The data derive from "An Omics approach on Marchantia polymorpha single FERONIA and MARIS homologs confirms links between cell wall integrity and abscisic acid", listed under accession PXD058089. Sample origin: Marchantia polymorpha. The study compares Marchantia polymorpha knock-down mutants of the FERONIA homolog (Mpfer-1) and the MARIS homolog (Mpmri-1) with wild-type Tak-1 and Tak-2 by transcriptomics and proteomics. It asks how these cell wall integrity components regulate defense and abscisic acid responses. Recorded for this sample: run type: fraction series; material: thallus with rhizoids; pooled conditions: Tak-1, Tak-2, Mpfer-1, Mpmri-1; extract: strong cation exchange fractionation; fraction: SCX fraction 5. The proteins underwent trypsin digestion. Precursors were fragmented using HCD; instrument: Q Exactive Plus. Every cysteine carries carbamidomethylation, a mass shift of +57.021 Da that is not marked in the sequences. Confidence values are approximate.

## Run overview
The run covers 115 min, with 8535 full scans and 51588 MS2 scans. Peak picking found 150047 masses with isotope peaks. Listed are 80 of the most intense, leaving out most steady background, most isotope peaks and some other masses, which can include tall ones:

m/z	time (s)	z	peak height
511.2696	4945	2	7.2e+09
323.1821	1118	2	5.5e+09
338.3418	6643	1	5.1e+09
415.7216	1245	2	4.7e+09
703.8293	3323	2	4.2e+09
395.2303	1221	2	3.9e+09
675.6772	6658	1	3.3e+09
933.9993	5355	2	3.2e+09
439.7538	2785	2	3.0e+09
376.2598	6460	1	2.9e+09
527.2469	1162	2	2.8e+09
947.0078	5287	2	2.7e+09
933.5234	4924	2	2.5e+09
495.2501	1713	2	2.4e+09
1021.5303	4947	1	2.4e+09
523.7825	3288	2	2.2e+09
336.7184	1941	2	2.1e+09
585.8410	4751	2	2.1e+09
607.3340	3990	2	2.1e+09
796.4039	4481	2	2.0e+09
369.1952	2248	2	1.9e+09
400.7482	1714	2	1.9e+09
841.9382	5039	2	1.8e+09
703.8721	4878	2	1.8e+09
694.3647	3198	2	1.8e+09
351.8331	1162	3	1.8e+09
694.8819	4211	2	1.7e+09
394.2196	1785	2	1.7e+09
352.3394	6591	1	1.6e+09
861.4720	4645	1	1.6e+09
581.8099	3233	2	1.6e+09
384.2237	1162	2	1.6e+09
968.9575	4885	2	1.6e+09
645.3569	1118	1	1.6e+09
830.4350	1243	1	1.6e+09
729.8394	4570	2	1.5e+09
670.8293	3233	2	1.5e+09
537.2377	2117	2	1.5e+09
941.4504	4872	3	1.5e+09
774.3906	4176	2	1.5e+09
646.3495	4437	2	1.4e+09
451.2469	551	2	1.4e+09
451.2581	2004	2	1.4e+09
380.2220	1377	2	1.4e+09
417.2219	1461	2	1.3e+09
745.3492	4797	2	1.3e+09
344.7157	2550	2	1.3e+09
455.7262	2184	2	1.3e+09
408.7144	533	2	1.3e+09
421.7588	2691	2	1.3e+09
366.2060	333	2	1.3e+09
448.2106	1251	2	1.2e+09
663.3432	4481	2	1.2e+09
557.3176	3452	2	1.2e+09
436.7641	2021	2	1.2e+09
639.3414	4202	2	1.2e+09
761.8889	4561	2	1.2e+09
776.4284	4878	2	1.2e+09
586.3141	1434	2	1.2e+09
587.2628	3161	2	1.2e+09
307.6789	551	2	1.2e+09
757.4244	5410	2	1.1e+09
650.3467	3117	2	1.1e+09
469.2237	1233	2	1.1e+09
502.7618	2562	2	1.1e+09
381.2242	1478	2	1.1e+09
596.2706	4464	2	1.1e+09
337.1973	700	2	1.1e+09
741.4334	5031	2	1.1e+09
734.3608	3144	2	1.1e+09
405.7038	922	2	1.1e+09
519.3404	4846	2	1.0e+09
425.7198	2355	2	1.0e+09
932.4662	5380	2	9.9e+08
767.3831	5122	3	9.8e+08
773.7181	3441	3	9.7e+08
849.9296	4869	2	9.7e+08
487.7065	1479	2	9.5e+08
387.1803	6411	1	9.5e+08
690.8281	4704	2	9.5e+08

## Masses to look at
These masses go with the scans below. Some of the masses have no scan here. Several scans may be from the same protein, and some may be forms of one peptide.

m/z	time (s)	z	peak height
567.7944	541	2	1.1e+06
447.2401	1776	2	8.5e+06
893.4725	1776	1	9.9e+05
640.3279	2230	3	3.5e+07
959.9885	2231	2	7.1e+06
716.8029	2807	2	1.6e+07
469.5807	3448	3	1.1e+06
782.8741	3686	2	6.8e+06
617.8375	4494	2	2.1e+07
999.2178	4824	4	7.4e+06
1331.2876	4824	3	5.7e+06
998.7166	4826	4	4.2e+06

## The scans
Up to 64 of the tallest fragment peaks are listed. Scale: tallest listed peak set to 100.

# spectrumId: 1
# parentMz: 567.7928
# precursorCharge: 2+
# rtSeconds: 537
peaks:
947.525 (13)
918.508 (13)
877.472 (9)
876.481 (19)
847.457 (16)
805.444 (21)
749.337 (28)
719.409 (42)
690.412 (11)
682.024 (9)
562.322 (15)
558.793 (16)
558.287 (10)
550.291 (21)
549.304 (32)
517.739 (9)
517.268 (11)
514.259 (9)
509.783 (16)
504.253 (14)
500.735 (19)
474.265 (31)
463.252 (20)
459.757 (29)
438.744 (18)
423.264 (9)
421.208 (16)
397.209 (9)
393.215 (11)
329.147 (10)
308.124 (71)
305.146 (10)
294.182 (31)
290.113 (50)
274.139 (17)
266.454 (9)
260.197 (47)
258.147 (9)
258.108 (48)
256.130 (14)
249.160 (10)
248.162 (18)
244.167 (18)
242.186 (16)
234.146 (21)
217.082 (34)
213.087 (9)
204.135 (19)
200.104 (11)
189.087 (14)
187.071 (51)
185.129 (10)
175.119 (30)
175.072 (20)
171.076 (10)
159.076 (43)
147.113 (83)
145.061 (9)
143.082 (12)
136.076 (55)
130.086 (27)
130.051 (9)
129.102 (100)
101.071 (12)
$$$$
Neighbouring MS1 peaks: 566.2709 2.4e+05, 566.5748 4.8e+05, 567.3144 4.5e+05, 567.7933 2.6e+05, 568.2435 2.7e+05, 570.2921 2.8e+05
Annotation:
  129.102 y1-H2O+
  147.113 y1+
  187.071 b2+
  258.108 b3+
  159.076 a2+
  474.265 y9++
  130.086 y1-NH3+
  805.444 y7+
  463.252 y4+
  876.481 y8+
  248.162 y2+
  438.744 y8++
  509.783 y10++
  558.793 prec-H2O++ 13C
  562.322 y5+
  947.525 y9+
  101.071 immonium Q
  690.412 y6+
  558.287 prec-H2O++
  329.147 b4+
Proposed sequence: DAAADKVSQTK selected as M+1 - 99%
Source protein: Uncharacterized protein (Mp_1g03140, A0AAF6AKZ6)

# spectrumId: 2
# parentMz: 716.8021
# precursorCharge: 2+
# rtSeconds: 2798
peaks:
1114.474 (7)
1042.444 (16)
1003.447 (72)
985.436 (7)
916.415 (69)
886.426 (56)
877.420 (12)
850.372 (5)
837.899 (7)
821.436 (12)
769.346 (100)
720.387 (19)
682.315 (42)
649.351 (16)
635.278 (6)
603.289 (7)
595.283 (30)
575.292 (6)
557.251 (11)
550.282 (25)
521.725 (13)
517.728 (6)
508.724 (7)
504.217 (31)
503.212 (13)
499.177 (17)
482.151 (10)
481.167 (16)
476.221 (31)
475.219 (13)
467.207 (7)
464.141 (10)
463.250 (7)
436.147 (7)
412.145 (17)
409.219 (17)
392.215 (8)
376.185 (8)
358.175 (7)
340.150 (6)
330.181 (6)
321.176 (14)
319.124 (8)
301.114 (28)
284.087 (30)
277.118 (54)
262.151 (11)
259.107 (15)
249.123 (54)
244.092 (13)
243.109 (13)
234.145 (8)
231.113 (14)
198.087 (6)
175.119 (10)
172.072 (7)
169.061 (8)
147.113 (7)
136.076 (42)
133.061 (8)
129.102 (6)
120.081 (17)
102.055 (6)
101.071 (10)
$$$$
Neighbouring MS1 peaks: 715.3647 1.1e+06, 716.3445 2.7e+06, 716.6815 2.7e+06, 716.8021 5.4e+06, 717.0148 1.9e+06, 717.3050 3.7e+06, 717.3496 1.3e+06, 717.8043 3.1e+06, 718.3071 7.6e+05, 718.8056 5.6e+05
Annotation:
  769.346 y7+
  1003.447 y9+
  916.415 y8+
  682.315 y6+
  284.087 b3-H2O+
  595.283 y5+
  301.114 int(GDQ)
  120.081 immonium F
  409.219 y3+
  499.177 b5-H2O+
  412.145 b4-H2O+
  244.092 int(DQ)
  262.151 y2+
  557.251 y10-H2O++
  101.071 immonium Q
  175.119 y1+
  169.061 b2-H2O+
  1114.474 y10-NH3+
  985.436 y9-H2O+
  102.055 a1+
Proposed sequence: EGDQSFSSGEFSR - 99%
Source protein: Uncharacterized protein (Mp_1g03140, A0AAF6AKZ6)
Likely interfering peptide: EFVPPSHTDTNTTAVSAASSK (3+, m/z 716.35): y1+ 147.113, y2+ 234.145, b2+ 277.118, y3+ 321.176, b3+ 376.185, y4+ 392.215, y5+ 463.250, y6+ 550.282, y7+ 649.351, y8+ 720.387, y9+ 821.436

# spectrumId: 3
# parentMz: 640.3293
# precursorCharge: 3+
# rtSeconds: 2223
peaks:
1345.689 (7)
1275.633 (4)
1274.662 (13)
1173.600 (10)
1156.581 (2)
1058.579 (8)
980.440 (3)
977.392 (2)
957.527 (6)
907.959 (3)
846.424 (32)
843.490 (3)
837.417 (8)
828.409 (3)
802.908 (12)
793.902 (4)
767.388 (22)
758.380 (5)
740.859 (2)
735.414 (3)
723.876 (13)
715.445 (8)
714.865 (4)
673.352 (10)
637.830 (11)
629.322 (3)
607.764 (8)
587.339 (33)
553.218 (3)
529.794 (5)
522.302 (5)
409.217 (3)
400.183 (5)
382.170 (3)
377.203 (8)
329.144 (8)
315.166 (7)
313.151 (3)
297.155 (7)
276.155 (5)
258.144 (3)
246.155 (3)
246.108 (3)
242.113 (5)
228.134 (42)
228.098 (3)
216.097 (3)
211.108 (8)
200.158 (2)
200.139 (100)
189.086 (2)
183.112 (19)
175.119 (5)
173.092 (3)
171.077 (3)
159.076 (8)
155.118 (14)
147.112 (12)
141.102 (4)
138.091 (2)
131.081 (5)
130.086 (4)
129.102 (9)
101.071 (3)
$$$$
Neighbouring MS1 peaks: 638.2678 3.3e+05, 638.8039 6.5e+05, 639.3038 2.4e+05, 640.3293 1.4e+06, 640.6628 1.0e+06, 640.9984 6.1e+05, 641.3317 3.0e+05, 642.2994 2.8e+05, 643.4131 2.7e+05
Annotation:
  200.139 a2+
  228.134 b2+
  587.339 y5+
  846.424 y16++
  767.388 y14++
  1274.662 y11+
  723.876 y13++
  802.908 y15++
  147.112 y1+
  637.830 y11++
  673.352 y12++
  1173.600 y10+
  129.102 y1-H2O+
  159.076 int(SA)
  211.108 b2-NH3+
  377.203 y3+
  837.417 y16-H2O++
  1058.579 y9+
  315.166 b3+
  1345.689 y12+
  297.155 b3-H2O+
  957.527 y8+
  529.794 y9++
  276.155 y2+
  758.380 y14-H2O++
  131.081 int(SA-CO)
  130.086 y1-NH3+
  793.902 y15-H2O++
  714.865 y13-H2O++
  173.092 int(TA)
  171.077 int(ST-H2O)
  216.097 int(TN)
  228.098 int(SAS-H2O)
  258.144 y2-H2O+
  843.490 y7+
  246.108 int(SAS)
  101.071 immonium Q
  629.322 y11-NH3++
  189.086 int(ST)
  1156.581 y10-NH3+
Proposed sequence: NLSASTATDTNQKPLTEK - 99%
Source protein: Uncharacterized protein (Mp_1g03140, A0AAF6AKZ6)

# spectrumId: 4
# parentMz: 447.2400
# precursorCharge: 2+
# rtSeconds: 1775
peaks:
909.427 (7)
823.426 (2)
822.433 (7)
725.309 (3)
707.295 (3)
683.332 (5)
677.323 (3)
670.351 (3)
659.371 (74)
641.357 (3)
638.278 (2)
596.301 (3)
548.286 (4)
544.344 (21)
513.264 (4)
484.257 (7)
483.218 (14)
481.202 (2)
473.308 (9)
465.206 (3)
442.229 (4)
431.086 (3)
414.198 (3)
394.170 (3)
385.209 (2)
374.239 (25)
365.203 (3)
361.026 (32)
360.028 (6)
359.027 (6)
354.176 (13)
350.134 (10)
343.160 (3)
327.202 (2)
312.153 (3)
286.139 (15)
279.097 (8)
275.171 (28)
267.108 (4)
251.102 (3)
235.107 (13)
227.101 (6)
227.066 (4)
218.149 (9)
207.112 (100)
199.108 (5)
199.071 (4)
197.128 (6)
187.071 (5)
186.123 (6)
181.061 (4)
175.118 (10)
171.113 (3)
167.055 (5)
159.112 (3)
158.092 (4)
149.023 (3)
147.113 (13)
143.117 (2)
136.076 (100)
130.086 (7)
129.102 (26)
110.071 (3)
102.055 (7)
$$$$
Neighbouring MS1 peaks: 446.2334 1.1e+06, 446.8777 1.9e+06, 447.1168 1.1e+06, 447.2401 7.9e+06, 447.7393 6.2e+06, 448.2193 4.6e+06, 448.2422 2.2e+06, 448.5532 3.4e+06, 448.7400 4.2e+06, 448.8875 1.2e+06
Annotation:
  136.076 immonium Y
  207.112 a2+
  659.371 y7+
  275.171 y3+
  129.102 y1-H2O+
  374.239 y4+
  544.344 y6+
  286.139 int(DAV)
  235.107 b2+
  147.113 y1+
  350.134 b3+
  473.308 y5+
  218.149 y2+
  279.097 int(YD)
  130.086 y1-NH3+
  822.433 y8+
  187.071 int(DA)
  171.113 int(AV)
  251.102 int(YD-CO)
  641.357 y7-H2O+
  143.117 int(AV-CO)
  327.202 int(AVVG)
  385.209 int(DAVV)
Proposed sequence: AYDAVVGAK - 99%
Source protein: Uncharacterized protein (Mp_1g03140, A0AAF6AKZ6)

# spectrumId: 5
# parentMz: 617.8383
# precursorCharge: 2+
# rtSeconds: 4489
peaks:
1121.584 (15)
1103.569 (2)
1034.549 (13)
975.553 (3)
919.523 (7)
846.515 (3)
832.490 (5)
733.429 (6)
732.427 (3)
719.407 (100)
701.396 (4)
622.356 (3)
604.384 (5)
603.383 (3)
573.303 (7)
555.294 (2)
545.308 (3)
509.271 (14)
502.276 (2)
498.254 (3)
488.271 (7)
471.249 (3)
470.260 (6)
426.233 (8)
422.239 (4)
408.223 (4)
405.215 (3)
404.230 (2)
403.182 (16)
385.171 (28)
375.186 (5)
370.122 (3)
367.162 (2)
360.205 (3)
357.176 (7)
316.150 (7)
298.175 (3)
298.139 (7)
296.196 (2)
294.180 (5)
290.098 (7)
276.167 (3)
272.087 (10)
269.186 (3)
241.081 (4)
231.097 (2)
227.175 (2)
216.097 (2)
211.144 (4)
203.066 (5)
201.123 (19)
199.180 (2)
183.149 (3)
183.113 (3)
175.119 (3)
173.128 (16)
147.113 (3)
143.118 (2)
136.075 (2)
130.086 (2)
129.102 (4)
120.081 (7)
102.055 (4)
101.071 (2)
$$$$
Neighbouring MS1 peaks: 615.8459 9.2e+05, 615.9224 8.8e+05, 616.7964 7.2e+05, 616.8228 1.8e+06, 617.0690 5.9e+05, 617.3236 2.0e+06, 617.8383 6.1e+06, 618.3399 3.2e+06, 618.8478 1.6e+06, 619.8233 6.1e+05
Annotation:
  719.407 y6+
  385.171 b4-H2O+
  201.123 b2+
  403.182 b4+
  173.128 a2+
  1121.584 y10+
  509.271 y4+
  1034.549 y9+
  272.087 int(SDS-H2O)
  426.233 int(PLSQ)
  290.098 int(SDS)
  298.139 b3-H2O+
  573.303 int(PLSQF)
  120.081 immonium F
  316.150 b3+
  919.523 y8+
  832.490 y7+
  375.186 a4+
  294.180 y2+
  203.066 int(SD)
  129.102 y1-H2O+
  211.144 int(IP)
  701.396 y6-H2O+
  422.239 y3+
  183.149 int(IP-CO)
  622.356 y5+
  498.254 b5-H2O+
  183.113 b2-H2O+
  360.205 y6++
  147.113 y1+
  405.215 y3-NH3+
  298.175 int(SIP)
  130.086 y1-NH3+
  101.071 immonium Q
  1103.569 y10-H2O+
  216.097 int(SQ)
  404.230 y3-H2O+
Proposed sequence: ISDSIPLSQFK - 99%
Source protein: Uncharacterized protein (Mp_1g03140, A0AAF6AKZ6)

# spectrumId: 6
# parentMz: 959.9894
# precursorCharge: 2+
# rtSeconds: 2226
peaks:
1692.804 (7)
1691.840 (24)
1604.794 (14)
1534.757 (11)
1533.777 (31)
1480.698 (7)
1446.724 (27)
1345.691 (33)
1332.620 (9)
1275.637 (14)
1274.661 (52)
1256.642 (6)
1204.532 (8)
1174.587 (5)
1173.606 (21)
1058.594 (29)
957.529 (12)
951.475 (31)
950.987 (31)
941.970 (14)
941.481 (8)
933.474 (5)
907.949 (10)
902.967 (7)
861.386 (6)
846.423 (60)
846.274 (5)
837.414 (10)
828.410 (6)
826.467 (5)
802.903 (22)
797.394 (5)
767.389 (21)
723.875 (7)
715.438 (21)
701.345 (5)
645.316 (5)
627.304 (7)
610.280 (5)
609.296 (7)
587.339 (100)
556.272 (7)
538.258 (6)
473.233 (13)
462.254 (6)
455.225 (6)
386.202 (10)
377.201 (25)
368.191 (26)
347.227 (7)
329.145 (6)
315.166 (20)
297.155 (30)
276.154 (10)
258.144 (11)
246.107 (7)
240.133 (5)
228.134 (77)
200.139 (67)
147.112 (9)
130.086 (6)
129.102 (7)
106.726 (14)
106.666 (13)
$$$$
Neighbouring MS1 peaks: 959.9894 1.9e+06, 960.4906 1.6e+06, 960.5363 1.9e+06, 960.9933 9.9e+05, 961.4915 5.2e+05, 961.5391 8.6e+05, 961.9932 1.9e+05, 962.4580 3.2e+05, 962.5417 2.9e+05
Same neutral mass as scan 3, at another charge and at about the same time. The peaks in common include that scan's y9+, y10+, y11+, y12+, y13++, y14++, y15++ and y16++.
Annotation:
  587.339 y5+
  228.134 b2+
  200.139 a2+
  846.423 y16++
  1274.661 y11+
  1345.691 y12+
  1533.777 y14+
  951.475 prec-NH3++
  950.987 prec-H2O++
  297.155 b3-H2O+
  1058.594 y9+
  1446.724 y13+
  368.191 b4-H2O+
  377.201 y3+
  1691.840 y16+
  802.903 y15++
  767.389 y14++
  1173.606 y10+
  715.438 y6+
  315.166 b3+
  1604.794 y15+
  473.233 b5+
  957.529 y8+
  258.144 y2-H2O+
  276.154 y2+
  837.414 y16-H2O++
  386.202 b4+
  1332.620 b13+
  147.112 y1+
  1204.532 b12+
  902.967 y17++
  129.102 y1-H2O+
  246.107 int(SAS)
  723.875 y13++
  627.304 b7-H2O+
  556.272 b6-H2O+
  455.225 b5-H2O+
  130.086 y1-NH3+
  1256.642 y11-H2O+
  861.386 b9+
  826.467 y7-NH3+
  645.316 b7+
Proposed sequence: NLSASTATDTNQKPLTEK - 99%
Source protein: Uncharacterized protein (Mp_1g03140, A0AAF6AKZ6)

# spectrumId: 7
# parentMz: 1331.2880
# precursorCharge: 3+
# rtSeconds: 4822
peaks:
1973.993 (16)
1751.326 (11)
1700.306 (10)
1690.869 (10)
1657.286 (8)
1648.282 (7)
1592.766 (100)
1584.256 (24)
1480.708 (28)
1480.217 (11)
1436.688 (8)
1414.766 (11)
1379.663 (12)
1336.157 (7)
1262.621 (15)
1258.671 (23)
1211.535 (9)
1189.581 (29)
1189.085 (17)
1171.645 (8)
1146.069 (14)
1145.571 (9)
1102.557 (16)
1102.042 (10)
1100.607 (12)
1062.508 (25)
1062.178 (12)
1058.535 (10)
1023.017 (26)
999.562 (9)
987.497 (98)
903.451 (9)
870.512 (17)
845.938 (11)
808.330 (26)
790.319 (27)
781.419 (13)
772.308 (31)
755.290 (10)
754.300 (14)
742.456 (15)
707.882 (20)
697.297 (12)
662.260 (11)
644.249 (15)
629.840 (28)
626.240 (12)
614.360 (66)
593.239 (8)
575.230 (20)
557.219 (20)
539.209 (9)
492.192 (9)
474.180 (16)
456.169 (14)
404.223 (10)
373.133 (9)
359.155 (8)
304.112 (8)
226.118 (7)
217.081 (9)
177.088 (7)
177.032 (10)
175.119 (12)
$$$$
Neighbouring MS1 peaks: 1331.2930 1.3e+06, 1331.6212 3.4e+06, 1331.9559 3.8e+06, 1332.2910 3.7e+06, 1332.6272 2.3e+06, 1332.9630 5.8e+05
Annotation:
  1592.766 y30++
  987.497 y18++
  614.360 y5+
  1189.581 y23++ 13C
  1480.708 y28++ 13C
  629.840 y11++
  790.319 b8-H2O+
  1023.017 y19++
  808.330 b8+
  1584.256 y30-NH3++
  1258.671 y11+
  575.230 b6-H2O+
  707.882 y13++
  1189.085 y23++
  870.512 y7+
  1973.993 y18+
  474.180 b5-H2O+
  742.456 y6+
  1262.621 y24++
  1146.069 y22++ 13C
  781.419 y14++
  1100.607 y9+
  175.119 y1+
  1379.663 y26++
  1480.217 y28++
  662.260 b7-H2O+
  845.938 y15++
  1414.766 y13+
  1058.535 y20++
  1690.869 y15+
  1102.042 y21++
  404.223 y3+
  1700.306 y32++
  903.451 y16++
  492.192 b5+
  999.562 y8+
  217.081 b2+
  1145.571 y22++
  373.133 b4-H2O+
  359.155 int(TEQ)
  1171.645 y10+
  1436.688 y27++
  593.239 b6+
  304.112 b3+
  1336.157 y25++
  226.118 int(QP)
  1648.282 y31-NH3++
Proposed sequence: TDSSTTSQPQSNSFFSSSAAPADEFGVSATEQKPLTQR - 99%
Source protein: Uncharacterized protein (Mp_1g03140, A0AAF6AKZ6)

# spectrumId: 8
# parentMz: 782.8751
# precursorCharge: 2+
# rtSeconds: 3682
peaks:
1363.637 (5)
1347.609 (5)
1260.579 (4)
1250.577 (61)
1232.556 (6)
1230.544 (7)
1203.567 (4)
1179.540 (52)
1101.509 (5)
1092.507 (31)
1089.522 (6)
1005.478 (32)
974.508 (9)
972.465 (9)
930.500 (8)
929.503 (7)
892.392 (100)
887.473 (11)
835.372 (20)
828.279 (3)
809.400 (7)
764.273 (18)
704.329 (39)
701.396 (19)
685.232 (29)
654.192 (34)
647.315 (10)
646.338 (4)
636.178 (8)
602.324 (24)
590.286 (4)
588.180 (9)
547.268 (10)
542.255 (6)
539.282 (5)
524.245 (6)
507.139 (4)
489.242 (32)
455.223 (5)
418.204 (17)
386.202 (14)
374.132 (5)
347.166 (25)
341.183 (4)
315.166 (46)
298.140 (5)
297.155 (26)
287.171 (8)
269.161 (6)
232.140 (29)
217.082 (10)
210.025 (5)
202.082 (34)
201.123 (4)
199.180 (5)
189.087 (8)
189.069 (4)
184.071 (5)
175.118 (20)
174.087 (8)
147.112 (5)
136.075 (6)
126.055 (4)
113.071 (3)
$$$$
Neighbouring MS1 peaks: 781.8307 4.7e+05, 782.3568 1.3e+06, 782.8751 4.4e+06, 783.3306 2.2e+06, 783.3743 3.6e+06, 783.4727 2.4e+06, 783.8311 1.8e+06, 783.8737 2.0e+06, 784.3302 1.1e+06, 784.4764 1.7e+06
Annotation:
  892.392 y10+
  1250.577 y14+
  1179.540 y13+
  315.166 b3+
  704.329 y8+
  202.082 b2+
  1005.478 y11+
  489.242 y5+
  1092.507 y12+
  297.155 b3-H2O+
  347.166 y3+
  835.372 y9+
  175.118 y1+
  418.204 y4+
  386.202 b4+
  647.315 y7+
  174.087 a2+
  287.171 a3+
  542.255 b6-H2O+
  1232.556 y14-H2O+
  184.071 b2-H2O+
  455.223 b5-H2O+
  298.140 b3-NH3+
  189.069 int(GM)
  590.286 y6+
  201.123 int(SI)
Proposed sequence: NSIASSLGMGGTAAGDR - 99%
Source protein: Uncharacterized protein (Mp_1g03140, A0AAF6AKZ6)

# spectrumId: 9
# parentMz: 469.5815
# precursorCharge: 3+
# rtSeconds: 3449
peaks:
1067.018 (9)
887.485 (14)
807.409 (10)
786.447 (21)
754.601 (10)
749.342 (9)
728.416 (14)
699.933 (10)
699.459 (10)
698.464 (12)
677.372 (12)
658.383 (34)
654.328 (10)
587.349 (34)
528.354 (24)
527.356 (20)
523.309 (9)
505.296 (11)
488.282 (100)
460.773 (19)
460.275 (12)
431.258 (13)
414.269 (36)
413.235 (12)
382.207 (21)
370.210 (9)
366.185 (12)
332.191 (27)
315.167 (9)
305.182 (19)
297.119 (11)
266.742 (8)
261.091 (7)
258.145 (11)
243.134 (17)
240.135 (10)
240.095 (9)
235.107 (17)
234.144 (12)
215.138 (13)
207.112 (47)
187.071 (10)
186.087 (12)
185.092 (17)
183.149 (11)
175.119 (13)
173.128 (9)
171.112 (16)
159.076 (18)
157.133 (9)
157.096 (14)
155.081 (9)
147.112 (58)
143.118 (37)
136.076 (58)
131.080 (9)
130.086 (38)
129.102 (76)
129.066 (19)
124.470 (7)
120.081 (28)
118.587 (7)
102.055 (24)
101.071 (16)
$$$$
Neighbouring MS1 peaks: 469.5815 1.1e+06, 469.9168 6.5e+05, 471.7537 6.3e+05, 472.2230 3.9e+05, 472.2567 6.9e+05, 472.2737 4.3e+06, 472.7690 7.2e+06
Annotation:
  488.282 y5+
  129.102 y1-H2O+
  147.112 y1+
  136.076 immonium Y
  207.112 a2+
  130.086 y1-NH3+
  587.349 y6+
  658.383 y7+
  332.191 y3+
  786.447 y9+
  235.107 b2+
  101.071 immonium Q
  887.485 y10+
  431.258 y4+
  258.145 y2-NH3+
  749.342 b8+
  315.167 y3-NH3+
Proposed sequence: AYDGLTGAAVGVGQK - 99%
Source protein: Uncharacterized protein (Mp_1g03140, A0AAF6AKZ6)

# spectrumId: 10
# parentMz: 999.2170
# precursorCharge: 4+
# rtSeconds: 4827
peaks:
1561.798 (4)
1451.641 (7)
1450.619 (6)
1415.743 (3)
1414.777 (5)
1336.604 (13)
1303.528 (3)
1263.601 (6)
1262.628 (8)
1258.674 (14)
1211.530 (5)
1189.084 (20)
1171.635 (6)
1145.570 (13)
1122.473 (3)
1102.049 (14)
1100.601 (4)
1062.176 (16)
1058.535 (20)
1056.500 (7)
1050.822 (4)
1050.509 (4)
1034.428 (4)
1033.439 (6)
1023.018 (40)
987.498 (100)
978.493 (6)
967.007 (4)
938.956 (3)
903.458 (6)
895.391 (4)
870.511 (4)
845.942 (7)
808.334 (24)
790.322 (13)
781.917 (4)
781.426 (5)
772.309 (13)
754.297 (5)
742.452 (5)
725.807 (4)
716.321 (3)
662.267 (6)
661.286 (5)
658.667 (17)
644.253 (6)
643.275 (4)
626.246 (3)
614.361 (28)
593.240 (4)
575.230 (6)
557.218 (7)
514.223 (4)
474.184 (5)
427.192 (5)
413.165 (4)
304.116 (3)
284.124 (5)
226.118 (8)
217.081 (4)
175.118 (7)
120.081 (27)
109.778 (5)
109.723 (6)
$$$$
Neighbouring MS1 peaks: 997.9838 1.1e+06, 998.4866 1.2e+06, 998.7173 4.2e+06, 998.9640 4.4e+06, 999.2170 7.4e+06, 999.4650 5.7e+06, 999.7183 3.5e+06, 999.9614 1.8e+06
Annotation:
  987.498 y18++
  1023.018 y19++
  614.361 y5+
  120.081 immonium F
  808.334 b8+
  1189.084 y23++
  1058.535 y20++
  658.667 y18+++
  1062.176 y30+++
  1102.049 y21++
  1258.674 y11+
  790.322 b8-H2O+
  1145.570 y22++
  1262.628 y24++
  226.118 int(QP)
  845.942 y15++
  175.118 y1+
  903.458 y16++
  1171.635 y10+
  575.230 b6-H2O+
  662.267 b7-H2O+
  978.493 y18-H2O++
  1033.439 b10+
  1450.619 b14-H2O+
  781.426 y14++
  284.124 int(PAD)
  427.192 int(PQSN)
  742.452 y6+
  474.184 b5-H2O+
  1414.777 y13+
  413.165 int(PADE)
  1100.601 y9+
  870.511 y7+
  514.223 int(PQSNS)
  593.240 b6+
  217.081 b2+
  1303.528 b13-H2O+
  304.116 b3+
Proposed sequence: TDSSTTSQPQSNSFFSSSAAPADEFGVSATEQKPLTQR selected as M+2 - 98%
Source protein: Uncharacterized protein (Mp_1g03140, A0AAF6AKZ6)

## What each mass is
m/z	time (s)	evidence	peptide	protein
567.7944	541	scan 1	DAAADKVSQTK selected as M+1	Uncharacterized protein (A0AAF6AKZ6)
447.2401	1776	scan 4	AYDAVVGAK	Uncharacterized protein (A0AAF6AKZ6)
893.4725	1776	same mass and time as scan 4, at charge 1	AYDAVVGAK	Uncharacterized protein (A0AAF6AKZ6)
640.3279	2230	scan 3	NLSASTATDTNQKPLTEK	Uncharacterized protein (A0AAF6AKZ6)
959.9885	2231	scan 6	NLSASTATDTNQKPLTEK	Uncharacterized protein (A0AAF6AKZ6)
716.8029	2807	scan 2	EGDQSFSSGEFSR	Uncharacterized protein (A0AAF6AKZ6)
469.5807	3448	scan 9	AYDGLTGAAVGVGQK	Uncharacterized protein (A0AAF6AKZ6)
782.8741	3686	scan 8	NSIASSLGMGGTAAGDR	Uncharacterized protein (A0AAF6AKZ6)
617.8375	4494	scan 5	ISDSIPLSQFK	Uncharacterized protein (A0AAF6AKZ6)
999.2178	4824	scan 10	TDSSTTSQPQSNSFFSSSAAPADEFGVSATEQKPLTQR selected as M+2	Uncharacterized protein (A0AAF6AKZ6)
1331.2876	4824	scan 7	TDSSTTSQPQSNSFFSSSAAPADEFGVSATEQKPLTQR	Uncharacterized protein (A0AAF6AKZ6)
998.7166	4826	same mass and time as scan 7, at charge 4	TDSSTTSQPQSNSFFSSSAAPADEFGVSATEQKPLTQR	Uncharacterized protein (A0AAF6AKZ6)

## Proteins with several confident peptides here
- Scans 1, 2, 3, 4, 5, 6, 7, 8, 9 and 10: 8 peptides of Uncharacterized protein (Mp_1g03140, A0AAF6AKZ6). These scans cover residues 179-189, 259-271, 377-391, 435-445, 461-469, 483-520 and 530-564 of its 789 residues.